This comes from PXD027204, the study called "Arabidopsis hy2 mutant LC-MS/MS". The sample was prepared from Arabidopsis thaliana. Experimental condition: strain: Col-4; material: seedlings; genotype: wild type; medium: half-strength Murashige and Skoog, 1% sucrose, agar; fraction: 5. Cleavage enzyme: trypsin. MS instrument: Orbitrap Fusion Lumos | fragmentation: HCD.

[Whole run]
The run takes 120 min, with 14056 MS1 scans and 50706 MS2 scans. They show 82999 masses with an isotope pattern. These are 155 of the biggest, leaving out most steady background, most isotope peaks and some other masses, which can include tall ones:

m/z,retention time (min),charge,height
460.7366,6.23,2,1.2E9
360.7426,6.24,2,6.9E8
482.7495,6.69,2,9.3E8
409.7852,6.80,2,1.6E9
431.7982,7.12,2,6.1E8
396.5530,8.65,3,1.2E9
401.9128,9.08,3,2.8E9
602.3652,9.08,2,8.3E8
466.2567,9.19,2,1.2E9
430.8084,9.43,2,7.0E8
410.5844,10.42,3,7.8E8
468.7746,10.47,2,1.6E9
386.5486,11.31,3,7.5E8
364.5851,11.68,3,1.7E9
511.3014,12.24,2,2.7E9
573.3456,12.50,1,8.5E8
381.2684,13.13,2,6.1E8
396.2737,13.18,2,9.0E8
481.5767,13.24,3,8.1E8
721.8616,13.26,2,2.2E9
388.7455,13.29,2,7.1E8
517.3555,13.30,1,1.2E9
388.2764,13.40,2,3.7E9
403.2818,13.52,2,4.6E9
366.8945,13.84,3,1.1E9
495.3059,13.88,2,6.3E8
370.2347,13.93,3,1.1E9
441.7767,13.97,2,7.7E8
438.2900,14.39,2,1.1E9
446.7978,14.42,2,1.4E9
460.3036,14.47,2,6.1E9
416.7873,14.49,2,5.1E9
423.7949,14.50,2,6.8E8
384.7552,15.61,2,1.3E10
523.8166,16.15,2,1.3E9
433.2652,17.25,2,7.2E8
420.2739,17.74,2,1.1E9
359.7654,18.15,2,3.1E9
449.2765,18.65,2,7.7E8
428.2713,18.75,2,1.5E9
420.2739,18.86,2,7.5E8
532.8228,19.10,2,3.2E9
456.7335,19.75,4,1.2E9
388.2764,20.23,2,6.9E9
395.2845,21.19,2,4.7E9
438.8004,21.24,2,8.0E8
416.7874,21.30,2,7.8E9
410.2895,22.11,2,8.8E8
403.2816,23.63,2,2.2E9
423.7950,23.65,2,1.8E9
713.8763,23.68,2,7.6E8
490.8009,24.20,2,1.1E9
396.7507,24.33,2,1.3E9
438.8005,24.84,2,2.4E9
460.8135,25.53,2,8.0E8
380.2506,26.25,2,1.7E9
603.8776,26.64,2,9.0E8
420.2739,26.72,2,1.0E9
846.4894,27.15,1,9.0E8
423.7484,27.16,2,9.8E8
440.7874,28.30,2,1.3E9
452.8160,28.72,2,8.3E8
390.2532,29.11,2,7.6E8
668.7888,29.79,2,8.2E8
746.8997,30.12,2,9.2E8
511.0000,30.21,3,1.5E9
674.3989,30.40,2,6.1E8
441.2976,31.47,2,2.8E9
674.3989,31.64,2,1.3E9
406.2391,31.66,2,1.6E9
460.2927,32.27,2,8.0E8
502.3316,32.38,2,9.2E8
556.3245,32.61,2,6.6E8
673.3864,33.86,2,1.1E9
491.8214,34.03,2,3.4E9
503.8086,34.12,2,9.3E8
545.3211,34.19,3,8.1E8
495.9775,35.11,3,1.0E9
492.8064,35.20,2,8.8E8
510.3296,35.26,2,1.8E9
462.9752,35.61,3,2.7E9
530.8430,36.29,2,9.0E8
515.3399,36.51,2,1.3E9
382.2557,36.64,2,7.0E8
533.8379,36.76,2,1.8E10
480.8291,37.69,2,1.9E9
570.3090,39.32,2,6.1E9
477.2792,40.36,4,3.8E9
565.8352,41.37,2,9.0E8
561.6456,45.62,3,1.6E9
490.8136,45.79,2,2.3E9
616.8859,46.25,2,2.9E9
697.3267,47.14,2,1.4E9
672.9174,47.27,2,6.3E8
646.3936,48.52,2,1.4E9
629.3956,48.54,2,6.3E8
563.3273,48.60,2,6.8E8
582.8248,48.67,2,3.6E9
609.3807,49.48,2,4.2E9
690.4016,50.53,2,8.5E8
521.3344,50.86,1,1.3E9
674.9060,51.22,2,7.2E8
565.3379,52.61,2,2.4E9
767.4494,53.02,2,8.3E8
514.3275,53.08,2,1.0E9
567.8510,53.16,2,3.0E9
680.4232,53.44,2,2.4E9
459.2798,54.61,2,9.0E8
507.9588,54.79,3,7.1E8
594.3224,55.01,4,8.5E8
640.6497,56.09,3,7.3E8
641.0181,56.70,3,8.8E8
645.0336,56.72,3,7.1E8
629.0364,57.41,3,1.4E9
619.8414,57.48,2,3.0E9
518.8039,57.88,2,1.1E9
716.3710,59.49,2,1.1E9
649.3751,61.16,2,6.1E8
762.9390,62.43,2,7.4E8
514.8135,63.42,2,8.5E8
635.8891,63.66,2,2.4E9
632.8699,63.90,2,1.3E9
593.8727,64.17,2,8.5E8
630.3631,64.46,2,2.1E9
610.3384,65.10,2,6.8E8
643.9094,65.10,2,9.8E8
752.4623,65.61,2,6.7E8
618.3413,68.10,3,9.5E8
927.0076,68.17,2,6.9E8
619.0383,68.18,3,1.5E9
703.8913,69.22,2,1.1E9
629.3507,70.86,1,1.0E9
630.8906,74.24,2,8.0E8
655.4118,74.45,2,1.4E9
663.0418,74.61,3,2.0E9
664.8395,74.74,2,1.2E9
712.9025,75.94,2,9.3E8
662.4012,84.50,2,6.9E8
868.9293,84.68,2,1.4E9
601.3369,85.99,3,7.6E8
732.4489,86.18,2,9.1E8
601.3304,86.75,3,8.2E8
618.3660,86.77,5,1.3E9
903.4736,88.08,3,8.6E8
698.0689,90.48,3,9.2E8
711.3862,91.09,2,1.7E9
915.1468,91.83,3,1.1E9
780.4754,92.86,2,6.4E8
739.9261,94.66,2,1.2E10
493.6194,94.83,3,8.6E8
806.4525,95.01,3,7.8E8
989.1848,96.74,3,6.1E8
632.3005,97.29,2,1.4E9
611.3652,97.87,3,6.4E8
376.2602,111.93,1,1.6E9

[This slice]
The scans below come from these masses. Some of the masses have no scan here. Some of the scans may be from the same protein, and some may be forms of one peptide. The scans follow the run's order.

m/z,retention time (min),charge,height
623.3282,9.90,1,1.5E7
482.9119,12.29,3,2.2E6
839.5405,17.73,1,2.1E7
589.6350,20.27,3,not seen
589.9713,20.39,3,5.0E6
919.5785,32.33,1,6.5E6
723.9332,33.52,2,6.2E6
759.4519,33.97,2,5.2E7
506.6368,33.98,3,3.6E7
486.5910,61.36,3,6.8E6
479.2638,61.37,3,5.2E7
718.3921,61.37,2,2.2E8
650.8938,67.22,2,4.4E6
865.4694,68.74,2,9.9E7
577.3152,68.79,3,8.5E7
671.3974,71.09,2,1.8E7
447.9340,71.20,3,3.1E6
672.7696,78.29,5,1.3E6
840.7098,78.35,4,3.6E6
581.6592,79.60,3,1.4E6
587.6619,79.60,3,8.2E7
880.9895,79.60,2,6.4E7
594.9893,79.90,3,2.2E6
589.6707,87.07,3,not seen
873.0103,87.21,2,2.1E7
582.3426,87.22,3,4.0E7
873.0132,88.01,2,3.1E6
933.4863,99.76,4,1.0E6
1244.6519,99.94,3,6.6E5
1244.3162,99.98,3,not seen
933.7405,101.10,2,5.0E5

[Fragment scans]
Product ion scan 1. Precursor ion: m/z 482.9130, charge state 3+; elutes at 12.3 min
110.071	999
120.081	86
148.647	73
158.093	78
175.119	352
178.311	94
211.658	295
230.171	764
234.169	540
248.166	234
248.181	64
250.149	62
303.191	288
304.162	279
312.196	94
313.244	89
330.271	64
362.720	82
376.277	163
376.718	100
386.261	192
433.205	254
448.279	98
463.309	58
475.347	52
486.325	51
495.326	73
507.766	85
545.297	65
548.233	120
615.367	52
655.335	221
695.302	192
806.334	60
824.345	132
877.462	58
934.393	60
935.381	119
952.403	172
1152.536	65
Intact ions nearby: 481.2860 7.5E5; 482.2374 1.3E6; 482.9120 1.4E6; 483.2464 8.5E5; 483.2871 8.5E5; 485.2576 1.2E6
What it could be: {"HK[TMT6plex]QEFDEER": "99%"}
Fragment matches:
- y1, 175.119
- y2, 304.162
- y3, 433.205
- y4, 548.233
- y5, 695.302
- y6, 824.345
- y7, 952.403
- y8^2+, 655.335
- b2, 495.326
- b2^2+, 248.166
- b3^2+, 312.196
- b4^2+, 376.718
- b6^2+, 507.766
- y1-NH3, 158.093
- y6-H2O, 806.334
- y7-H2O, 934.393
- y7-NH3, 935.381
- b3-H2O^2+, 303.191
- int. K[TMT6plex]Q, 486.325
- int. K[TMT6plex]QE, 615.367
- immonium H, 110.071
- immonium F, 120.081
- intact tag, 230.171

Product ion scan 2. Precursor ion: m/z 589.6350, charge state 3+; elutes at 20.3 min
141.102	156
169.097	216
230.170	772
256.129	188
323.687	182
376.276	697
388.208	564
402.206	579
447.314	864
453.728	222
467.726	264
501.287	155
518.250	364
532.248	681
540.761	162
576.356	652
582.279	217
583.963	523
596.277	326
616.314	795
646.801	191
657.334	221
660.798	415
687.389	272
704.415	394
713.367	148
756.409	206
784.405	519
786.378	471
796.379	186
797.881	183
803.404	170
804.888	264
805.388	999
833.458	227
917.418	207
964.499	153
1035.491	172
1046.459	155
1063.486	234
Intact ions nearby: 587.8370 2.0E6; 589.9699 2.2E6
What it could be: {"[TMT6plex]-RC[Carbamidomethyl]QEMEQEAK[TMT6plex]": "99%"}
Fragment matches:
- y1, 376.276
- y2, 447.314
- y3, 576.356
- y4, 704.415
- y5, 833.458
- y6, 964.499
- b4, 803.404
- b4^2+, 402.206
- b5^2+, 467.726
- b6, 1063.486
- b6^2+, 532.248
- b7^2+, 596.277
- b8^2+, 660.798
- y4-NH3, 687.389
- b3-NH3, 657.334
- b4-NH3, 786.378
- b5-NH3, 917.418
- b6-NH3, 1046.459
- a6, 1035.491
- p-NH3^3+, 583.963
- intact tag, 230.170

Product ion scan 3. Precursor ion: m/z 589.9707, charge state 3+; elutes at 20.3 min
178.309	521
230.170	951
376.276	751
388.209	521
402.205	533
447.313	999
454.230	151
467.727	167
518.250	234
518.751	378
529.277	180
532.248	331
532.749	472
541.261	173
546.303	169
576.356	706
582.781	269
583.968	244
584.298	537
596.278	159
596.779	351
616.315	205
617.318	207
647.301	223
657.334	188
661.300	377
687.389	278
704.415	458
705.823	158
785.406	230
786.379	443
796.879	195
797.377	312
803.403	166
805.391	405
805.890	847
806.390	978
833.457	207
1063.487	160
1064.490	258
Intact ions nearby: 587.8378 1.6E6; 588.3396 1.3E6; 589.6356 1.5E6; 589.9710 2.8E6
What it could be: {"[TMT6plex]-RC[Carbamidomethyl]QEMEQEAK[TMT6plex] selected as M+1": "99%"}
Fragment matches:
- y1, 376.276
- y2, 447.313
- y3, 576.356
- y4, 704.415
- y5, 833.457
- b2, 546.303
- b4, 803.403
- b4^2+, 402.205
- b5^2+, 467.727
- b6, 1063.487
- b6^2+, 532.248
- b7^2+, 596.278
- y4-NH3, 687.389
- b2-NH3, 529.277
- b3-NH3, 657.334
- b4-NH3, 786.379
- intact tag, 230.170
- b6^2+ 13C, 532.749
- b7^2+ 13C, 596.779
- b6 13C, 1064.490

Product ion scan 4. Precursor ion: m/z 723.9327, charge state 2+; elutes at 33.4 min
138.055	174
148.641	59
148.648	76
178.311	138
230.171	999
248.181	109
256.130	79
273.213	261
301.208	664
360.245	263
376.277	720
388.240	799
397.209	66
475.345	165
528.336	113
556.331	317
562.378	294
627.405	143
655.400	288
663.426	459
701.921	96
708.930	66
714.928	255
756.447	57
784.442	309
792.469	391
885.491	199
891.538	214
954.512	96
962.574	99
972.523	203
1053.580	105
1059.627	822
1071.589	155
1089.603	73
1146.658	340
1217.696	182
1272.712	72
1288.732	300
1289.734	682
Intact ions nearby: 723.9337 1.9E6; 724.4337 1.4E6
What it could be: {"[TMT6plex]-ASPAVETSVK[TMT6plex]": "99%"}
Fragment matches:
- y1, 376.277
- y2, 475.345
- y3, 562.378
- y4, 663.426
- y5, 792.469
- y6, 891.538
- y7, 962.574
- y8, 1059.627
- y9, 1146.658
- b1, 301.208
- b2, 388.240
- b4, 556.331
- b5, 655.400
- b6, 784.442
- b7, 885.491
- b8, 972.523
- b9, 1071.589
- b8-H2O, 954.512
- b9-H2O, 1053.580
- a1, 273.213
- a2, 360.245
- a4, 528.336
- a5, 627.405
- a6, 756.447
- p-H2O^2+, 714.928
- int. SPA, 256.130
- int. PAVE, 397.209
- intact tag, 230.171

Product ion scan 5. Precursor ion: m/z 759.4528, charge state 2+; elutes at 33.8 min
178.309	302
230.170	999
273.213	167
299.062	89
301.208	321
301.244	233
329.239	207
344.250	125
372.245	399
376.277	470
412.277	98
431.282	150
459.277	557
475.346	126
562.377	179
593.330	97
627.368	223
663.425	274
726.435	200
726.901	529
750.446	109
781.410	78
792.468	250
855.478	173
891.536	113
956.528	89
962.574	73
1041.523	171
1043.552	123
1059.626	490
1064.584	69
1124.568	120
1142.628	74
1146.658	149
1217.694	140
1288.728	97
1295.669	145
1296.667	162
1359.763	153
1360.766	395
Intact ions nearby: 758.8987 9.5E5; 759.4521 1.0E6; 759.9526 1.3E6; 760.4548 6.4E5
Compared with scan 4, this peptide measures about 71.04 Da heavier. Shared peaks include scan 4's y2, y3, y4, y5, y6, y7, y8 and y9. Moved by the same mass: that scan's b2 to 459.277 (b3 here), b4 to 627.368 (b5 here), b5 to 726.435 (b6 here), b6 to 855.478 (b7 here), b7 to 956.528 (b8 here).
What it could be: {"[TMT6plex]-AASPAVETSVK[TMT6plex]": "99%"}
Fragment matches:
- y1, 376.277
- y2, 475.346
- y3, 562.377
- y4, 663.425
- y5, 792.468
- y6, 891.536
- y7, 962.574
- y8, 1059.626
- y9, 1146.658
- y10, 1217.694
- b1, 301.208
- b2, 372.245
- b3, 459.277
- b5, 627.368
- b6, 726.435
- b7, 855.478
- b8, 956.528
- b9, 1043.552
- b10, 1142.628
- a1, 273.213
- a2, 344.250
- a3, 431.282
- p-H2O^2+, 750.446
- intact tag, 230.170

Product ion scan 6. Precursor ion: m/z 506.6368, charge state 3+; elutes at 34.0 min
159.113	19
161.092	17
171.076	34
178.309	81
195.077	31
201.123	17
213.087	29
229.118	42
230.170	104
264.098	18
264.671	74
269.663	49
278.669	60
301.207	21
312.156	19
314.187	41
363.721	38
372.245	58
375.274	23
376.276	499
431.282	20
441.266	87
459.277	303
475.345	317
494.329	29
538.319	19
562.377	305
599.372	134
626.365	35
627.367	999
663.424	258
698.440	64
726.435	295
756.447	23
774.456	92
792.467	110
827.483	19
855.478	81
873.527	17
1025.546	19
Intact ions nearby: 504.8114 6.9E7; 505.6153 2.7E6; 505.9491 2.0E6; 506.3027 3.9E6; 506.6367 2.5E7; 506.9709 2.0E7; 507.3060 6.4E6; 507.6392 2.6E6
Same neutral mass as scan 5, at another charge and at about the same time. Recurring here: that scan's b5, b6, b7, y1, y2, y3, y4 and y5.
What it could be: {"[TMT6plex]-AASPAVETSVK[TMT6plex]": "99%"}
Fragment matches:
- y1, 376.276
- y2, 475.345
- y3, 562.377
- y4, 663.424
- y5, 792.467
- b1, 301.207
- b2, 372.245
- b3, 459.277
- b5, 627.367
- b6, 726.435
- b7, 855.478
- y5-H2O, 774.456
- y6-H2O, 873.527
- b3-H2O, 441.266
- b4-H2O, 538.319
- b9-H2O, 1025.546
- a3, 431.282
- a5, 599.372
- a6, 698.440
- a7, 827.483
- int. VE-CO, 201.123
- int. VE, 229.118
- intact tag, 230.170

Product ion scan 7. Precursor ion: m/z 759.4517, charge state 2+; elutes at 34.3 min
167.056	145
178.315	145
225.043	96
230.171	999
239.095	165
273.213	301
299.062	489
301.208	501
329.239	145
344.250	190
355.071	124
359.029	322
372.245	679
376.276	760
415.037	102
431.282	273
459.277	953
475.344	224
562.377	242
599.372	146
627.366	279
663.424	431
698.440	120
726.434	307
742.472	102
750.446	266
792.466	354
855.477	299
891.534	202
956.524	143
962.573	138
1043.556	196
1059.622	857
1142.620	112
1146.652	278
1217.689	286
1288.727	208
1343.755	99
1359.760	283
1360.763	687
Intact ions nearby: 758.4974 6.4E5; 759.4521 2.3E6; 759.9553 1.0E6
Same neutral mass as scan 6, at another charge and at about the same time. Shared peaks include scan 6's b5, b6, b7, y1, y2, y3, y4 and y5.
What it could be: {"[TMT6plex]-AASPAVETSVK[TMT6plex]": "99%"}
Fragment matches:
- y1, 376.276
- y2, 475.344
- y3, 562.377
- y4, 663.424
- y5, 792.466
- y6, 891.534
- y7, 962.573
- y8, 1059.622
- y9, 1146.652
- y10, 1217.689
- b1, 301.208
- b2, 372.245
- b3, 459.277
- b5, 627.366
- b6, 726.434
- b7, 855.477
- b8, 956.524
- b9, 1043.556
- b10, 1142.620
- a1, 273.213
- a2, 344.250
- a3, 431.282
- a5, 599.372
- a6, 698.440
- p-H2O^2+, 750.446
- intact tag, 230.171

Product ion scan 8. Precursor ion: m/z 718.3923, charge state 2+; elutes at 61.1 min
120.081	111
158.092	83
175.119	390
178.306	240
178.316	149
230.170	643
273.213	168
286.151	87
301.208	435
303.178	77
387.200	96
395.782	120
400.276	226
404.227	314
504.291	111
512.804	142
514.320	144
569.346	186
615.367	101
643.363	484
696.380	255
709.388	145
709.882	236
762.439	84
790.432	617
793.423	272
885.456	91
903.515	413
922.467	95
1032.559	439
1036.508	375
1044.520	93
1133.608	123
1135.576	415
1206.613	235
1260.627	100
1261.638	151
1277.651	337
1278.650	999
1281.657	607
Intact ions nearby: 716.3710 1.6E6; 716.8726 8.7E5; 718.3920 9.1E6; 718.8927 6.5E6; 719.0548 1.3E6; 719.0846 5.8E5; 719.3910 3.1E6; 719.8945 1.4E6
What it could be: {"[TMT6plex]-AVNEFLETQR": "99%"}
Fragment matches:
- y1, 175.119
- y2, 303.178
- y3, 404.227
- y6, 793.423
- y7, 922.467
- y8, 1036.508
- y9, 1135.576
- b1, 301.208
- b2, 400.276
- b3, 514.320
- b4, 643.363
- b5, 790.432
- b6, 903.515
- b7, 1032.559
- b8, 1133.608
- y1-NH3, 158.092
- y2-NH3, 286.151
- y3-NH3, 387.200
- a1, 273.213
- a4, 615.367
- a5, 762.439
- p-H2O^2+, 709.388
- p-NH3^2+, 709.882
- immonium F, 120.081
- intact tag, 230.170

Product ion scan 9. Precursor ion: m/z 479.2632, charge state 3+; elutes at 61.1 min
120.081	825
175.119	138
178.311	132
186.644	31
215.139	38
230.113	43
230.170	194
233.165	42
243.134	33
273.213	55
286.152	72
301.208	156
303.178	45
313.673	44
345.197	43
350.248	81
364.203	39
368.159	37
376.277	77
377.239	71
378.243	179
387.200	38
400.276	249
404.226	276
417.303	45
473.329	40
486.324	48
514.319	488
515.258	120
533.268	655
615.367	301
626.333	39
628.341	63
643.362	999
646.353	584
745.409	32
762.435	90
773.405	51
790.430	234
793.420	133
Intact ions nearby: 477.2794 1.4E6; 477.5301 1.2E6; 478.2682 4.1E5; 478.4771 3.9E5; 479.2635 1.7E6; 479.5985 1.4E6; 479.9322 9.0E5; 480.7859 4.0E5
The same neutral mass as scan 8, at another charge and at about the same time. The peaks in common include scan 8's b2, b3, b4, b5, y1, y2, y3 and y6.
What it could be: {"[TMT6plex]-AVNEFLETQR": "99%"}
Fragment matches:
- y1, 175.119
- y2, 303.178
- y3, 404.226
- y4, 533.268
- y5, 646.353
- y6, 793.420
- b1, 301.208
- b2, 400.276
- b3, 514.319
- b4, 643.362
- b5, 790.430
- y2-NH3, 286.152
- y3-NH3, 387.200
- y4-H2O, 515.258
- y5-H2O, 628.341
- b4-NH3, 626.333
- b5-NH3, 773.405
- a1, 273.213
- a3, 486.324
- a4, 615.367
- a5, 762.435
- int. LE-CO, 215.139
- int. TQ, 230.113
- int. LE, 243.134
- immonium F, 120.081
- intact tag, 230.170

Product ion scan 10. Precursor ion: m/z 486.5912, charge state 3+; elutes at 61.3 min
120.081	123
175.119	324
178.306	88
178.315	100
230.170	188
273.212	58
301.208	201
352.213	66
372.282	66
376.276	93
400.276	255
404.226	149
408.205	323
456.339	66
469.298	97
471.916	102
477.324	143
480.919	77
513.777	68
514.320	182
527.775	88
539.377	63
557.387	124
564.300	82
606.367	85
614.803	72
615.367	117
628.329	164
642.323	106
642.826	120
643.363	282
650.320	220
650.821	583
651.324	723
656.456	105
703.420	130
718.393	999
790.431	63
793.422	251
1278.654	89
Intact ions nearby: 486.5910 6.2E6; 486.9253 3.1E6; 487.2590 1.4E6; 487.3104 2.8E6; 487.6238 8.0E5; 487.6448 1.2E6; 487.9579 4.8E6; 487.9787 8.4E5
Against scan 8, this peptide measures about 21.98 Da heavier. Recurring here: that scan's b1, b2, b3, b4, b5, y1 and y3.
What it could be: {"[TMT6plex]-AVNEFLETQR plus a sodium ion in place of a proton (+21.982 Da), site not determined": "90%"}
Fragment matches:
- y1, 175.119
- y3, 404.226
- y6^2+, 408.205
- b1, 301.208
- b2, 400.276
- b3, 514.320
- b4, 643.363
- b5, 790.431
- y5-H2O, 650.320
- a1, 273.212
- a2, 372.282
- a4, 615.367
- p-NH3^3+, 480.919
- immonium F, 120.081
- intact tag, 230.170

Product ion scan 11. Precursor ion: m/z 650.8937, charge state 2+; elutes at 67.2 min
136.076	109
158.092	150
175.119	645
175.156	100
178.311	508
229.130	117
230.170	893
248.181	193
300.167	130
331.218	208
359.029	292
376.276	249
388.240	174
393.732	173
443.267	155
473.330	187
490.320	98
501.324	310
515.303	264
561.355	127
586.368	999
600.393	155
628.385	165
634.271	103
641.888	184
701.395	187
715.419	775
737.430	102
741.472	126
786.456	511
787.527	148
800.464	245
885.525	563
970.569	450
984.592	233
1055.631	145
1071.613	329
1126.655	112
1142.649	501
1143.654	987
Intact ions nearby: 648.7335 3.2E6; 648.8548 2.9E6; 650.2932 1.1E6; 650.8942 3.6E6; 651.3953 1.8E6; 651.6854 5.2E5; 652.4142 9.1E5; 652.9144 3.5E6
What it could be: {"[TMT6plex]-TGIVDAVVAAR": "99%"}
Fragment matches:
- y1, 175.119
- y6, 586.368
- y7, 701.395
- y8, 800.464
- y10, 970.569
- b1, 331.218
- b2, 388.240
- b3, 501.324
- b4, 600.393
- b5, 715.419
- b6, 786.456
- b7, 885.525
- b8, 984.592
- b9, 1055.631
- y1-NH3, 158.092
- y2-NH3, 229.130
- y3-NH3, 300.167
- a3, 473.330
- p-H2O^2+, 641.888
- intact tag, 230.170
Probable co-eluting peptide: [TMT6plex]-GIDLIAGGK[TMT6plex] [z=2] - y1 376.276, y3 490.320, b3 515.303, y4 561.355, b4 628.385, b5 741.472, y6 787.527

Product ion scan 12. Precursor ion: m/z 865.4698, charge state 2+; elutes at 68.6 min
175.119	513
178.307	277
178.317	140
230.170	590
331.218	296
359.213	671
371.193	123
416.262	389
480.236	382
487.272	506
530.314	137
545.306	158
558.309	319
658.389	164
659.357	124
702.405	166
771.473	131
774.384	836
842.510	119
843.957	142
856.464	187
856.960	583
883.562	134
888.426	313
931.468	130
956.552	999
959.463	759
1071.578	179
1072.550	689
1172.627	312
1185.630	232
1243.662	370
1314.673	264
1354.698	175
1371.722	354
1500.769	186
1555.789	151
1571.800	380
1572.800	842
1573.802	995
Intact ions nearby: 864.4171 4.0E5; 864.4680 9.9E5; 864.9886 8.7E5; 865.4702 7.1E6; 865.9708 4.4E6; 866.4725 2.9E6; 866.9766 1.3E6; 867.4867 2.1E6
What it could be: {"[TMT6plex]-EQATDNAILEQIR": "99%"}
Fragment matches:
- y1, 175.119
- y3, 416.262
- y4, 545.306
- y5, 658.389
- y6, 771.473
- y7, 842.510
- y8, 956.552
- y9, 1071.578
- y10, 1172.627
- y11, 1243.662
- y12, 1371.722
- b1, 359.213
- b2, 487.272
- b3, 558.309
- b4, 659.357
- b5, 774.384
- b6, 888.426
- b7, 959.463
- b8, 1072.550
- b9, 1185.630
- b10, 1314.673
- y12-NH3, 1354.698
- a1, 331.218
- a3, 530.314
- a7, 931.468
- p-H2O^2+, 856.464
- p-NH3^2+, 856.960
- int. LEQ, 371.193
- intact tag, 230.170

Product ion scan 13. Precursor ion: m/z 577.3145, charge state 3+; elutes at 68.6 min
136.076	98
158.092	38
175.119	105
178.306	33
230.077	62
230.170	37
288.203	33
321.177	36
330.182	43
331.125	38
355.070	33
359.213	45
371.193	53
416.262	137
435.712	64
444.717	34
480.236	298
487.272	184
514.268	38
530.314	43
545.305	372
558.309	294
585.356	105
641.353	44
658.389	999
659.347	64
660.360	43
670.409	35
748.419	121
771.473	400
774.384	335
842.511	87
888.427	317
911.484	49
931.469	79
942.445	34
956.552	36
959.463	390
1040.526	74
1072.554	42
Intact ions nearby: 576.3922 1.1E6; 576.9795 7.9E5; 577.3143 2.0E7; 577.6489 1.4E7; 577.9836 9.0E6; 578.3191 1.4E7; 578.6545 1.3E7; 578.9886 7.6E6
The same neutral mass as scan 12, in a different charge state and at about the same time. The peaks in common include scan 12's b8, y1, y3, y4, y5, y6, y7 and y8.
What it could be: {"[TMT6plex]-EQATDNAILEQIR": "99%"}
Fragment matches:
- y1, 175.119
- y2, 288.203
- y3, 416.262
- y4, 545.305
- y5, 658.389
- y6, 771.473
- y7, 842.511
- y8, 956.552
- b1, 359.213
- b2, 487.272
- b3, 558.309
- b5, 774.384
- b6, 888.427
- b7, 959.463
- b8, 1072.554
- y1-NH3, 158.092
- b4-H2O, 641.353
- b7-NH3, 942.445
- a3, 530.314
- a7, 931.469
- int. DN, 230.077
- int. TDN, 331.125
- int. LEQ, 371.193
- intact tag, 230.170

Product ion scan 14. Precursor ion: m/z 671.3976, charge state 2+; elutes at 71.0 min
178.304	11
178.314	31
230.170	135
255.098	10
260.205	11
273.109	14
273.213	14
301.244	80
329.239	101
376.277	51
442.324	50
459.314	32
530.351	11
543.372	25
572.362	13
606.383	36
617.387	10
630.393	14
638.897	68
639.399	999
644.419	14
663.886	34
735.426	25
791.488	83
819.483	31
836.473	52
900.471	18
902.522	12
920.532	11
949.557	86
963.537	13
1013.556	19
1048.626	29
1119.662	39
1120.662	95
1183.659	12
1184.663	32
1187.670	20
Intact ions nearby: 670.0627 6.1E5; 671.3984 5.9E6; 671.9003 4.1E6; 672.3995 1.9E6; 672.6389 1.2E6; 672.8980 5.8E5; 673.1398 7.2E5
What it could be: {"[TMT6plex]-VLTEFM[Oxidation]K[TMT6plex]": "99%"}
Fragment matches:
- y1, 376.277
- y5, 900.471
- y6, 1013.556
- b1, 329.239
- b2, 442.324
- b3, 543.372
- b5, 819.483
- y2-CH4SO, 459.314
- y3-CH4SO, 606.383
- y4-CH4SO, 735.426
- y5-CH4SO, 836.473
- y6-CH4SO, 949.557
- b6-CH4SO, 902.522
- a1, 301.244
- a5, 791.488
- p-CH4SO^2+, 639.399
- intact tag, 230.170

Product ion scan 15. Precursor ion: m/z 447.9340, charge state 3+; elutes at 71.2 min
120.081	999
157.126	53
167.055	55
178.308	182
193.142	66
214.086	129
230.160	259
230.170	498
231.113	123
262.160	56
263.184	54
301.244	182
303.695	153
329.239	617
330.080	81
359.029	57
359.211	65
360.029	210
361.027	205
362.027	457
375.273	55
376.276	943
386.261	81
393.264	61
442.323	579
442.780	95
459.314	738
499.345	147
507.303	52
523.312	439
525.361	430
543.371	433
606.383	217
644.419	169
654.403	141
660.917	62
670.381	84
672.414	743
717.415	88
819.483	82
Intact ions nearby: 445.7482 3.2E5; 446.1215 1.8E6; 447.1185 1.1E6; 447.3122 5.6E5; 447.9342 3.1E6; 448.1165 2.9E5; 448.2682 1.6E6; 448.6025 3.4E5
The same neutral mass as scan 14, at another charge and at about the same time. The peaks in common include scan 14's b1, b2, b3, b5 and y1.
What it could be: {"[TMT6plex]-VLTEFM[Oxidation]K[TMT6plex]": "99%"}
Fragment matches:
- y1, 376.276
- y2, 523.312
- y2^2+, 262.160
- y3, 670.381
- b1, 329.239
- b2, 442.323
- b3, 543.371
- b4, 672.414
- b5, 819.483
- y2-CH4SO, 459.314
- y2-CH4SO^2+, 230.160
- y3-CH4SO, 606.383
- b3-H2O, 525.361
- b4-H2O, 654.403
- a1, 301.244
- a4, 644.419
- immonium F, 120.081
- intact tag, 230.170

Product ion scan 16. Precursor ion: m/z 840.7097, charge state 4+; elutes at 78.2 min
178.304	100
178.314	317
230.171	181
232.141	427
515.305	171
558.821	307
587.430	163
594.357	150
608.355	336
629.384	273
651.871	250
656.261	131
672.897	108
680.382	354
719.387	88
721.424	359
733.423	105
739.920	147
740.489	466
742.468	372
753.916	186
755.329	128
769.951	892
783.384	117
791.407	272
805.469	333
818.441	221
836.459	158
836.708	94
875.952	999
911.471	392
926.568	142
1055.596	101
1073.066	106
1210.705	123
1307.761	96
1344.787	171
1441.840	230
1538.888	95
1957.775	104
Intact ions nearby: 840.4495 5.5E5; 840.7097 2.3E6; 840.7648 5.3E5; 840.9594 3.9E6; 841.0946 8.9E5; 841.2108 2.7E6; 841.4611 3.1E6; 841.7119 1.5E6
What it could be: {"[TMT6plex]-K[TMT6plex]PSEESVSGFEDAPPPVK[TMT6plex]PSFIDGR": "99%"}
Fragment matches:
- y2, 232.141
- y7, 791.407
- y10, 1344.787
- y10^2+, 672.897
- y11, 1441.840
- y11^2+, 721.424
- y12, 1538.888
- y12^2+, 769.951
- y13^2+, 805.469
- y18^2+, 1073.066
- b1, 587.430
- b5^2+, 515.305
- b6^2+, 558.821
- b7^2+, 608.355
- b8^2+, 651.871
- b9^2+, 680.382
- b10^2+, 753.916
- b11^2+, 818.441
- b12^2+, 875.952
- b13^2+, 911.471
- p-NH3^4+, 836.459
- intact tag, 230.171
- p-NH3^4+ 13C, 836.708
Probable co-eluting peptide: [TMT6plex]-SAIQLPESPAEDGNVGQM[Oxidation]LYR [z=3] - b4 629.384, b5 742.468, y6 783.384, b8 1055.596

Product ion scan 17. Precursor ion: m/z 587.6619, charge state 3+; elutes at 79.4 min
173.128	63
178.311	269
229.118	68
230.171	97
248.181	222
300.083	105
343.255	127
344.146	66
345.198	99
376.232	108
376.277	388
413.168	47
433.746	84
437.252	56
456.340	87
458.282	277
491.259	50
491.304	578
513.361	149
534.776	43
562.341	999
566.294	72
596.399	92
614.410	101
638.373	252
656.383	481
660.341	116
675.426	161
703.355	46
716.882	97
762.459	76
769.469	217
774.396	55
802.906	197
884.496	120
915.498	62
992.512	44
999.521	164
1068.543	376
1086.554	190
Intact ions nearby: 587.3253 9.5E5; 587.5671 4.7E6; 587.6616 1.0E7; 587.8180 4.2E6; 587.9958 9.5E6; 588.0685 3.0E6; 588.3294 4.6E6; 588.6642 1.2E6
What it could be: {"[TMT6plex]-DLPTLDDSLADK[TMT6plex]": "99%"}
Fragment matches:
- y1, 376.277
- y2, 491.304
- y3, 562.341
- y4, 675.426
- y5, 762.459
- y7, 992.512
- b1, 345.198
- b2, 458.282
- b4, 656.383
- b5, 769.469
- b6, 884.496
- b7, 999.521
- b8, 1086.554
- b4-H2O, 638.373
- b8-H2O, 1068.543
- int. LD, 229.118
- int. LDD, 344.146
- intact tag, 230.171

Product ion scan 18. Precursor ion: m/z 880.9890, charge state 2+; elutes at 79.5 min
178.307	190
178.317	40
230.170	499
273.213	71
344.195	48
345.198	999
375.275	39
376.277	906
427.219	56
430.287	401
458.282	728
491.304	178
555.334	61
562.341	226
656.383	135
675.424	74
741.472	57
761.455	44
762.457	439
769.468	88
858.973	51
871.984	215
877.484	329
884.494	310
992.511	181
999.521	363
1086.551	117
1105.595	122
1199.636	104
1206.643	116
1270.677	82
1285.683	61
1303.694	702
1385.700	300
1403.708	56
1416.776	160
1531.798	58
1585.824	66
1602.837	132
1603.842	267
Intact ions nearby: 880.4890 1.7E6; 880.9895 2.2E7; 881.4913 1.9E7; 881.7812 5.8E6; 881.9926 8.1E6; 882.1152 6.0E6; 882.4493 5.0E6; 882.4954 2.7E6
Same neutral mass as scan 17, in a different charge state and at about the same time. Shared peaks include scan 17's b7, b8, y1, y2, y3, y4, y5 and y7.
What it could be: {"[TMT6plex]-DLPTLDDSLADK[TMT6plex]": "99%"}
Fragment matches:
- y1, 376.277
- y2, 491.304
- y3, 562.341
- y4, 675.424
- y5, 762.457
- y6, 877.484
- y7, 992.511
- y8, 1105.595
- y9, 1206.643
- y10, 1303.694
- y11, 1416.776
- b1, 345.198
- b2, 458.282
- b3, 555.334
- b4, 656.383
- b5, 769.468
- b6, 884.494
- b7, 999.521
- b8, 1086.551
- b9, 1199.636
- b10, 1270.677
- b11, 1385.700
- y10-H2O, 1285.683
- a2, 430.287
- a5, 741.472
- p-H2O^2+, 871.984
- int. PTLD, 427.219
- intact tag, 230.170

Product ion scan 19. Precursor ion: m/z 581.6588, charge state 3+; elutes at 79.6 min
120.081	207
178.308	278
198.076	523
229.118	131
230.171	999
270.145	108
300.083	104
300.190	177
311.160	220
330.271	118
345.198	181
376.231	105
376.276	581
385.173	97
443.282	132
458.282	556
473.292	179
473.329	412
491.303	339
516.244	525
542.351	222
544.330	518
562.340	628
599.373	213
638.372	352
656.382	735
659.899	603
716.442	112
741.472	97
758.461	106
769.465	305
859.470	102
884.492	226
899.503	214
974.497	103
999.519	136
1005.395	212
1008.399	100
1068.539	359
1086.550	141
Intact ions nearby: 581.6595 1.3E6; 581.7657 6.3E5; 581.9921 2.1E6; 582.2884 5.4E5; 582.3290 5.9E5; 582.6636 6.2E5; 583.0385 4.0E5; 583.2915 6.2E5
Against scan 18, the neutral mass is about 18.01 Da lighter. The peaks in common include that scan's b1, b2, b4, b5, b6, b7, b8 and y1. Moved by the same mass: that scan's y2 to 473.292, y3 to 544.330, y6 to 859.470, y7 to 974.497.
What it could be: {"[TMT6plex]-DLPTLDDSLAD[Dehydrated]K[TMT6plex]": "60%", "[TMT6plex]-DLPTLDDS[Dehydrated]LADK[TMT6plex]": "25%"}
Fragment matches (first sequence):
- y1, 376.276
- y2, 473.292
- y3, 544.330
- y6, 859.470
- y7, 974.497
- b1, 345.198
- b2, 458.282
- b4, 656.382
- b5, 769.465
- b6, 884.492
- b7, 999.519
- b8, 1086.550
- b4-H2O, 638.372
- b8-H2O, 1068.539
- a5, 741.472
- intact tag, 230.171

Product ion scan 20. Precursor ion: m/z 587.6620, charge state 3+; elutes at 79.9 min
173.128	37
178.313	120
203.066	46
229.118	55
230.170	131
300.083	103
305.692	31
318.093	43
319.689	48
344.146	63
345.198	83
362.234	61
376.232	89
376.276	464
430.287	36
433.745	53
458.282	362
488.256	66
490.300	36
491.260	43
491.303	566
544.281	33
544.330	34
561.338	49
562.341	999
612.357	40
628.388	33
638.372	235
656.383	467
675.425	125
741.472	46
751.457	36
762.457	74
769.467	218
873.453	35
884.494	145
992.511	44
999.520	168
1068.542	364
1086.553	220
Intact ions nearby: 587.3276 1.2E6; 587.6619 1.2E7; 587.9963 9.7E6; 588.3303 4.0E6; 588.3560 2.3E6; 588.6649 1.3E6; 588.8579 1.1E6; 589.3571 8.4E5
Same precursor as scan 17. Recurring here: that scan's b7, b8, y1, y2, y3, y4, y5 and y7.
What it could be: {"[TMT6plex]-DLPTLDDSLADK[TMT6plex]": "99%"}
Fragment matches:
- y1, 376.276
- y2, 491.303
- y3, 562.341
- y4, 675.425
- y5, 762.457
- y7, 992.511
- b1, 345.198
- b2, 458.282
- b4, 656.383
- b5, 769.467
- b6, 884.494
- b7, 999.520
- b8, 1086.553
- y3-H2O, 544.330
- b4-H2O, 638.372
- b5-H2O, 751.457
- b8-H2O, 1068.542
- a2, 430.287
- a4, 628.388
- a5, 741.472
- int. DS, 203.066
- int. LD, 229.118
- int. DDS-H2O, 300.083
- int. DDS, 318.093
- int. LDD, 344.146
- intact tag, 230.170

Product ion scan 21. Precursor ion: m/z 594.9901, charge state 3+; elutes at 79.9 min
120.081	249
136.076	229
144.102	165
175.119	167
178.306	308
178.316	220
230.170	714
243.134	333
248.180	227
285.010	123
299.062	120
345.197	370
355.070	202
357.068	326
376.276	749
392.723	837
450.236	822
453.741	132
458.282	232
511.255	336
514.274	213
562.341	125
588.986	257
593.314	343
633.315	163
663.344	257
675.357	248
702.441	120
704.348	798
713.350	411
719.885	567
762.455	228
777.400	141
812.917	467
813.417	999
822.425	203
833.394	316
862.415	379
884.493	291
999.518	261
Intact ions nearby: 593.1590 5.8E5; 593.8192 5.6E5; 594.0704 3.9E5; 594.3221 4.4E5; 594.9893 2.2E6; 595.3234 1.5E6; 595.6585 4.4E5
Compared with scan 20, this peptide measures about 21.98 Da heavier. Shared peaks include scan 20's b1, b2, b6, y1, y3 and y5.
What it could be: {"[TMT6plex]-DLPTLDDSLADK[TMT6plex] and a sodium ion in place of a proton (+21.982 Da), position not fixed by the fragments": "90%"}
Fragment matches:
- y1, 376.276
- y3, 562.341
- y5, 762.455
- y6^2+, 450.236
- y10^2+, 663.344
- y11^2+, 719.885
- b1, 345.197
- b2, 458.282
- b6, 884.493
- p-H2O^3+, 588.986
- intact tag, 230.170

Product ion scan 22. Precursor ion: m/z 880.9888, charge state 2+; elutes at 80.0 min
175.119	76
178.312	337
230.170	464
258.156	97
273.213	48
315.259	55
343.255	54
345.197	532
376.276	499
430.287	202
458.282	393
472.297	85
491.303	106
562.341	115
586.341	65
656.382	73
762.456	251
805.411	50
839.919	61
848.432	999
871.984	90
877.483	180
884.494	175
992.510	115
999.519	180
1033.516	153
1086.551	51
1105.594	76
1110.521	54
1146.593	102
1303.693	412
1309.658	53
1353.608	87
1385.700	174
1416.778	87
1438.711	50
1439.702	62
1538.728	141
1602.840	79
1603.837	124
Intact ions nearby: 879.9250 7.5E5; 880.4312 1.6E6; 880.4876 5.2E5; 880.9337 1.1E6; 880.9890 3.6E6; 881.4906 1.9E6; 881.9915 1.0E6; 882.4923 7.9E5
The same precursor as scan 18. The peaks in common include scan 18's y2, y3, y5, y6, y7, y8, y10 and y11.
What it could be: {"[TMT6plex]-DLPTLDDSLADK[TMT6plex]": "99%"}
Fragment matches:
- y1, 376.276
- y2, 491.303
- y3, 562.341
- y5, 762.456
- y6, 877.483
- y7, 992.510
- y8, 1105.594
- y10, 1303.693
- y11, 1416.778
- b1, 345.197
- b2, 458.282
- b4, 656.382
- b6, 884.494
- b7, 999.519
- b8, 1086.551
- b11, 1385.700
- a2, 430.287
- p-H2O^2+, 871.984
- intact tag, 230.170
Probable co-eluting peptide: [TMT6plex]-LENFGNELYEM[Oxidation]R [z=2] - y1 175.119, b2 472.297, b3 586.341, b7 1033.516, b8 1146.593, b9 1309.658, b10 1438.711

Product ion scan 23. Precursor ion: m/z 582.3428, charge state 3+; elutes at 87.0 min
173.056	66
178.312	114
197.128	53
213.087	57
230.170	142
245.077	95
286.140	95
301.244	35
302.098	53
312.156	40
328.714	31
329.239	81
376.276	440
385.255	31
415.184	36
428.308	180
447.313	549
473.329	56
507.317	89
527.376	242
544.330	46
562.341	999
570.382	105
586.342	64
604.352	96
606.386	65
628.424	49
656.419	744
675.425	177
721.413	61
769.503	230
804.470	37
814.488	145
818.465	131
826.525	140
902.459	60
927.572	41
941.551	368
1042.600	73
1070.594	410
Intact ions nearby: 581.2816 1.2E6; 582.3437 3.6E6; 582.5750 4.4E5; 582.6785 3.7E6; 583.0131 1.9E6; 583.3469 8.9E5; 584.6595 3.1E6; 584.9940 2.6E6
What it could be: {"[TMT6plex]-VVVELGDEIDAK[TMT6plex]": "99%"}
Fragment matches:
- y1, 376.276
- y2, 447.313
- y3, 562.341
- y4, 675.425
- y5, 804.470
- b1, 329.239
- b2, 428.308
- b3, 527.376
- b4, 656.419
- b5, 769.503
- b6, 826.525
- b7, 941.551
- b8, 1070.594
- y3-H2O, 544.330
- a1, 301.244
- a4, 628.424
- a8, 1042.600
- int. GD, 173.056
- int. DE, 245.077
- int. LGD, 286.140
- int. GDE, 302.098
- int. ELGD, 415.184
- intact tag, 230.170

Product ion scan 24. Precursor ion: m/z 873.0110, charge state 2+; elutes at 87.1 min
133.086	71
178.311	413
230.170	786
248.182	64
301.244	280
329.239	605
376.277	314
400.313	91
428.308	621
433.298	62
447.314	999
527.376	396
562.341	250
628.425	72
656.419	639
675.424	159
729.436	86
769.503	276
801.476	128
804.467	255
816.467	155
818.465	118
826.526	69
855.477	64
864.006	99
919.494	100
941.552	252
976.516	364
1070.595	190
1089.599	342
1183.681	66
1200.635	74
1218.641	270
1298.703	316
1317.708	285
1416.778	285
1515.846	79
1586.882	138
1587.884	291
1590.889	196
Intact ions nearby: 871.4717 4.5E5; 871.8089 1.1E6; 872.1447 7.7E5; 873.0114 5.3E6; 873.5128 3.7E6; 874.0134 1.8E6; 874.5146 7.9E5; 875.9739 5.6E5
Same neutral mass as scan 23, at another charge and at about the same time. Shared peaks include scan 23's b6, b7, b8, y1, y2, y3, y4 and y5.
What it could be: {"[TMT6plex]-VVVELGDEIDAK[TMT6plex]": "99%"}
Fragment matches:
- y1, 376.277
- y2, 447.314
- y3, 562.341
- y4, 675.424
- y5, 804.467
- y6, 919.494
- y7, 976.516
- y8, 1089.599
- y9, 1218.641
- y10, 1317.708
- y11, 1416.778
- b1, 329.239
- b2, 428.308
- b3, 527.376
- b4, 656.419
- b5, 769.503
- b6, 826.526
- b7, 941.552
- b8, 1070.595
- b9, 1183.681
- b10, 1298.703
- y9-H2O, 1200.635
- a1, 301.244
- a2, 400.313
- a4, 628.425
- p-H2O^2+, 864.006
- intact tag, 230.170

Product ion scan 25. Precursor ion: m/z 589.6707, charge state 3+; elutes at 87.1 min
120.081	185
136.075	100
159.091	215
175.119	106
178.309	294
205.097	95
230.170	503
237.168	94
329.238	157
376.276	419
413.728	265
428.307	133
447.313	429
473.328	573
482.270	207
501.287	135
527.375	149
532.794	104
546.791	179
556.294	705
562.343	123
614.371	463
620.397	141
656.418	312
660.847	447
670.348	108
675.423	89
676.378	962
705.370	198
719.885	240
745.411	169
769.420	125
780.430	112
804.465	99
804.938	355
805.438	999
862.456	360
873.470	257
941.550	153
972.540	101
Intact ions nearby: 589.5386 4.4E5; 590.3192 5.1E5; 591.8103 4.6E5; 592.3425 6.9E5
Compared with scan 24, the neutral mass is about 21.98 Da heavier. Shared peaks include scan 24's b2, b3, b4, b7, y1, y2, y3 and y4.
What it could be: {"[TMT6plex]-VVVELGDEIDAK[TMT6plex] plus a sodium ion in place of a proton (+21.982 Da), site not determined": "90%"}
Fragment matches:
- y1, 376.276
- y2, 447.313
- y3, 562.343
- y4, 675.423
- y5^2+, 413.728
- y8^2+, 556.294
- y10^2+, 670.348
- y11^2+, 719.885
- b1, 329.238
- b2, 428.307
- b3, 527.375
- b4, 656.418
- b7, 941.550
- intact tag, 230.170

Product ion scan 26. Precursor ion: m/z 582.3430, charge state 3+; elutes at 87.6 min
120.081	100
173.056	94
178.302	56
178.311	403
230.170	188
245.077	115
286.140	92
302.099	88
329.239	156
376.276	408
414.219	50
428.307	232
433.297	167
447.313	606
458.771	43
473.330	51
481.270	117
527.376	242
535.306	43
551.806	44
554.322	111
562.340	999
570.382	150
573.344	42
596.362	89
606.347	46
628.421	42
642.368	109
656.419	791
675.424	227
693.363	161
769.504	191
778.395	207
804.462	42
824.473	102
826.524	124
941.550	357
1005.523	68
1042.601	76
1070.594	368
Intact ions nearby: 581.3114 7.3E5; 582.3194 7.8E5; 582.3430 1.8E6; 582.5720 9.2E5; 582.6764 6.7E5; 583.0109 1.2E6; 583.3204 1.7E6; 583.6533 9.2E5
The same neutral mass as scan 24, at another charge and at about the same time. The peaks in common include scan 24's b6, b7, b8, y1, y2, y3, y4 and y5.
What it could be: {"[TMT6plex]-VVVELGDEIDAK[TMT6plex]": "99%"}
Fragment matches:
- y1, 376.276
- y2, 447.313
- y3, 562.340
- y4, 675.424
- y5, 804.462
- b1, 329.239
- b2, 428.307
- b3, 527.376
- b4, 656.419
- b5, 769.504
- b6, 826.524
- b7, 941.550
- b8, 1070.594
- a4, 628.421
- a8, 1042.601
- int. GD, 173.056
- int. DE, 245.077
- int. LGD, 286.140
- int. GDE, 302.099
- intact tag, 230.170
Probable co-eluting peptide: [TMT6plex]-ASFAGDLNFYGK[TMT6plex] [z=3] - y2 433.297, b3 535.306, y3 596.362, b4 606.347, b6 778.395, b8 1005.523

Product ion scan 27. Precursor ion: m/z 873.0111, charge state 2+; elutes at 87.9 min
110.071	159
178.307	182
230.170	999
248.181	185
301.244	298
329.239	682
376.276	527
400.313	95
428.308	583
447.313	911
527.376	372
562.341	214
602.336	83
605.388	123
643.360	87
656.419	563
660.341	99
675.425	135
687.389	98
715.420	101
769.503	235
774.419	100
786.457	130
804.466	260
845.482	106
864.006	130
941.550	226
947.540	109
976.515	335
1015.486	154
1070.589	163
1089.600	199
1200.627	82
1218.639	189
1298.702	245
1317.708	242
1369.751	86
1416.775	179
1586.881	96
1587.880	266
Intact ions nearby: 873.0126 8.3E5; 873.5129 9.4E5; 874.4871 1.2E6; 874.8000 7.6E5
The same precursor as scan 24. The peaks in common include that scan's y3, y4, y5, y7, y8, y9, y10 and y11.
What it could be: {"[TMT6plex]-VVVELGDEIDAK[TMT6plex]": "99%"}
Fragment matches:
- y1, 376.276
- y2, 447.313
- y3, 562.341
- y4, 675.425
- y5, 804.466
- y7, 976.515
- y8, 1089.600
- y9, 1218.639
- y10, 1317.708
- y11, 1416.775
- b1, 329.239
- b2, 428.308
- b3, 527.376
- b4, 656.419
- b5, 769.503
- b7, 941.550
- b8, 1070.589
- b10, 1298.702
- b11, 1369.751
- y5-H2O, 786.457
- y9-H2O, 1200.627
- a1, 301.244
- a2, 400.313
- p-H2O^2+, 864.006
- intact tag, 230.170

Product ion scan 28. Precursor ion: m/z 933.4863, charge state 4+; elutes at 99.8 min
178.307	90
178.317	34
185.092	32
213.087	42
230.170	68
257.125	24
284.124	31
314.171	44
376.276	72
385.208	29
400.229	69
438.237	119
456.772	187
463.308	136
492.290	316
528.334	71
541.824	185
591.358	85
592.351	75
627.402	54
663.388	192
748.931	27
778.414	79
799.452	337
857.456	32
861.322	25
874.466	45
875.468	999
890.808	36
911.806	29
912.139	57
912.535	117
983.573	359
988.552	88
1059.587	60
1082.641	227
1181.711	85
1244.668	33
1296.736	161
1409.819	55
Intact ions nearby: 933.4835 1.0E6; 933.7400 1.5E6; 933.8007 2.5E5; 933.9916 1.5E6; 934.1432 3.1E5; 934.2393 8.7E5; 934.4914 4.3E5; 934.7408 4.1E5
What it could be: {"[TMT6plex]-GLQVGDLAVVDISATTIDEDGSTGQAIPDAESK[TMT6plex]": "99%"}
Fragment matches:
- y1, 376.276
- y2, 463.308
- y3, 592.351
- y4, 663.388
- y5, 778.414
- y6, 875.468
- y6^2+, 438.237
- y7, 988.552
- y8, 1059.587
- y10, 1244.668
- b3, 528.334
- b4, 627.402
- b6, 799.452
- b7, 912.535
- b8, 983.573
- b9, 1082.641
- b10, 1181.711
- b11, 1296.736
- b12, 1409.819
- y6-H2O, 857.456
- int. PD-CO, 185.092
- int. PD, 213.087
- int. GQA, 257.125
- int. PDA, 284.124
- int. VVD, 314.171
- int. VGDL, 385.208
- intact tag, 230.170

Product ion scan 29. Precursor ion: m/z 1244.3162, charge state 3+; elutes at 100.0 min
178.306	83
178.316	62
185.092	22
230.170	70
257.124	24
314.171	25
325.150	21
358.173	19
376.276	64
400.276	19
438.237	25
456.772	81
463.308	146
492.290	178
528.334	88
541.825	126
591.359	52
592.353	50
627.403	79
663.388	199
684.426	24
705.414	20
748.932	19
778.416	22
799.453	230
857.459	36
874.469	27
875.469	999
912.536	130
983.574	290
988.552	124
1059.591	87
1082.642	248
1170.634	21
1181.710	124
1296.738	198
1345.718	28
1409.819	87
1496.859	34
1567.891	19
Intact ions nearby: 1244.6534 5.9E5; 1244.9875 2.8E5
Same neutral mass as scan 28, at another charge and at about the same time. Recurring here: scan 28's y2, y3, y4, y5, y6, y6^2+, y7 and y8.
What it could be: {"[TMT6plex]-GLQVGDLAVVDISATTIDEDGSTGQAIPDAESK[TMT6plex]": "99%"}
Fragment matches:
- y1, 376.276
- y2, 463.308
- y3, 592.353
- y4, 663.388
- y5, 778.416
- y6, 875.469
- y6^2+, 438.237
- y7, 988.552
- y8, 1059.591
- y11, 1345.718
- b2, 400.276
- b3, 528.334
- b4, 627.403
- b5, 684.426
- b6, 799.453
- b7, 912.536
- b8, 983.574
- b9, 1082.642
- b10, 1181.710
- b11, 1296.738
- b12, 1409.819
- b13, 1496.859
- b14, 1567.891
- y6-H2O, 857.459
- int. GQA, 257.124
- int. VVD, 314.171
- int. TGQA, 358.173
- intact tag, 230.170

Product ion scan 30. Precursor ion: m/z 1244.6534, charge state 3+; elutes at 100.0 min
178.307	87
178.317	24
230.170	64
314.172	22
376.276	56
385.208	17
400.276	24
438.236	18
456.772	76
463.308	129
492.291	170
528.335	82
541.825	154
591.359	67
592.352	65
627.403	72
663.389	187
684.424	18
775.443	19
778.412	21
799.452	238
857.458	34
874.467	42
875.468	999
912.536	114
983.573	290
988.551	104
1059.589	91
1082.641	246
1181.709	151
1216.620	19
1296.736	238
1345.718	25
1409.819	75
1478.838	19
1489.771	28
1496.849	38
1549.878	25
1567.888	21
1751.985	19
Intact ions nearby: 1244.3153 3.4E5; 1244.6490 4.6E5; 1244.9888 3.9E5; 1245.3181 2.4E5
What it could be: {"[TMT6plex]-GLQVGDLAVVDISATTIDEDGSTGQAIPDAESK[TMT6plex] selected as M+1": "99%"}
Fragment matches:
- y1, 376.276
- y2, 463.308
- y3, 592.352
- y4, 663.389
- y5, 778.412
- y6, 875.468
- y6^2+, 438.236
- y7, 988.551
- y8, 1059.589
- y11, 1345.718
- y13, 1489.771
- b2, 400.276
- b3, 528.335
- b4, 627.403
- b5, 684.424
- b6, 799.452
- b7, 912.536
- b8, 983.573
- b9, 1082.641
- b10, 1181.709
- b11, 1296.736
- b12, 1409.819
- b13, 1496.849
- b14, 1567.888
- y6-H2O, 857.458
- b13-H2O, 1478.838
- b14-H2O, 1549.878
- b16-H2O, 1751.985
- int. VVD, 314.172
- int. VGDL, 385.208
- intact tag, 230.170

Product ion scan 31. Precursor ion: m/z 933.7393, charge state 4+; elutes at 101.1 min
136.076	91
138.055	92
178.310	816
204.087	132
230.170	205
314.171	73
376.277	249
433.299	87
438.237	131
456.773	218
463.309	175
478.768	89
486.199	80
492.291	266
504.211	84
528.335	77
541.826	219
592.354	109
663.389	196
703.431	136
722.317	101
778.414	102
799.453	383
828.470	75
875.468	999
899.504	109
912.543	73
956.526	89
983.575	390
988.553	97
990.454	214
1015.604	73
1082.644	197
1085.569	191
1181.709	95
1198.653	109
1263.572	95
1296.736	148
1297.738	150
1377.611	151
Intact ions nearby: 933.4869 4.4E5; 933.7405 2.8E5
What it could be: {"[TMT6plex]-GLQVGDLAVVDISATTIDEDGSTGQAIPDAESK[TMT6plex] selected as M+1": "90%"}
Fragment matches:
- y1, 376.277
- y2, 463.309
- y3, 592.354
- y4, 663.389
- y5, 778.414
- y6, 875.468
- y6^2+, 438.237
- y7, 988.553
- b3, 528.335
- b6, 799.453
- b7, 912.543
- b8, 983.575
- b9, 1082.644
- b10, 1181.709
- b11, 1296.736
- int. VVD, 314.171
- intact tag, 230.170
- b11 13C, 1297.738

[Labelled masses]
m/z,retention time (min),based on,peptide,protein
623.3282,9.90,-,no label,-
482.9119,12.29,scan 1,HK[TMT6plex]QEFDEER,TIG
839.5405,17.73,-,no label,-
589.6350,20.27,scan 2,[TMT6plex]-RC[Carbamidomethyl]QEMEQEAK[TMT6plex],TIG
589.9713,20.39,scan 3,[TMT6plex]-RC[Carbamidomethyl]QEMEQEAK[TMT6plex] selected as M+1,TIG
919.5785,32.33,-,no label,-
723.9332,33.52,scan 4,[TMT6plex]-ASPAVETSVK[TMT6plex],TIG
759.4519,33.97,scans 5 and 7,[TMT6plex]-AASPAVETSVK[TMT6plex],TIG
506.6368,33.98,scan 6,[TMT6plex]-AASPAVETSVK[TMT6plex],TIG
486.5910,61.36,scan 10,[TMT6plex]-AVNEFLETQR with a sodium ion in place of a proton (+21.982 Da); the site is not settled,TIG
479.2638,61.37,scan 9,[TMT6plex]-AVNEFLETQR,TIG
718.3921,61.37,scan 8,[TMT6plex]-AVNEFLETQR,TIG
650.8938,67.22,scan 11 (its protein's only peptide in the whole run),[TMT6plex]-TGIVDAVVAAR,OFUT6 (or a close relative) (rests on one peptide)
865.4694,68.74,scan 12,[TMT6plex]-EQATDNAILEQIR,TIG
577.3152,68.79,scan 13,[TMT6plex]-EQATDNAILEQIR,TIG
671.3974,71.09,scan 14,[TMT6plex]-VLTEFM[Oxidation]K[TMT6plex],TIG
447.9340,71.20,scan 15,[TMT6plex]-VLTEFM[Oxidation]K[TMT6plex],TIG
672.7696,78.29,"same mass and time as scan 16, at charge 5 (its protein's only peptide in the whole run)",[TMT6plex]-K[TMT6plex]PSEESVSGFEDAPPPVK[TMT6plex]PSFIDGR,CID3 (rests on one peptide)
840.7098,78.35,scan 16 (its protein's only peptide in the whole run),[TMT6plex]-K[TMT6plex]PSEESVSGFEDAPPPVK[TMT6plex]PSFIDGR,CID3 (rests on one peptide)
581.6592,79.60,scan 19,[TMT6plex]-DLPTLDDSLAD[Dehydrated]K[TMT6plex] (site uncertain),TIG
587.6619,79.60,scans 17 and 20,[TMT6plex]-DLPTLDDSLADK[TMT6plex],TIG
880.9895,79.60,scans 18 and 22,[TMT6plex]-DLPTLDDSLADK[TMT6plex],TIG
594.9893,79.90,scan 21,"[TMT6plex]-DLPTLDDSLADK[TMT6plex] and a sodium ion in place of a proton (+21.982 Da), position not fixed by the fragments",TIG
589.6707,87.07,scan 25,[TMT6plex]-VVVELGDEIDAK[TMT6plex] with a sodium ion in place of a proton (+21.982 Da) (unlocalised),TIG
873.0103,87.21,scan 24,[TMT6plex]-VVVELGDEIDAK[TMT6plex],TIG
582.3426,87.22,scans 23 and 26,[TMT6plex]-VVVELGDEIDAK[TMT6plex],TIG
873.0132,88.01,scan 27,[TMT6plex]-VVVELGDEIDAK[TMT6plex],TIG
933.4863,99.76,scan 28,[TMT6plex]-GLQVGDLAVVDISATTIDEDGSTGQAIPDAESK[TMT6plex],TIG
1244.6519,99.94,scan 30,[TMT6plex]-GLQVGDLAVVDISATTIDEDGSTGQAIPDAESK[TMT6plex] selected as M+1,TIG
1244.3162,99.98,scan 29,[TMT6plex]-GLQVGDLAVVDISATTIDEDGSTGQAIPDAESK[TMT6plex],TIG
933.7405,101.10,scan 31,[TMT6plex]-GLQVGDLAVVDISATTIDEDGSTGQAIPDAESK[TMT6plex] selected as M+1,TIG

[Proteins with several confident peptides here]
- Scans 1, 2, 3, 4, 5, 6, 7, 8, 9, 10, 12, 13, 14, 15, 17, 18, 19, 20, 21, 22, 23, 24, 25, 26, 27, 28, 29, 30 and 31: 10 peptides of Trigger factor-like protein TIG, Chloroplastic (TIG, Q8S9L5). These scans cover residues 78-88, 126-132, 232-243, 267-299, 361-372, 390-412, 458-467 and 510-518 of its 547 residues.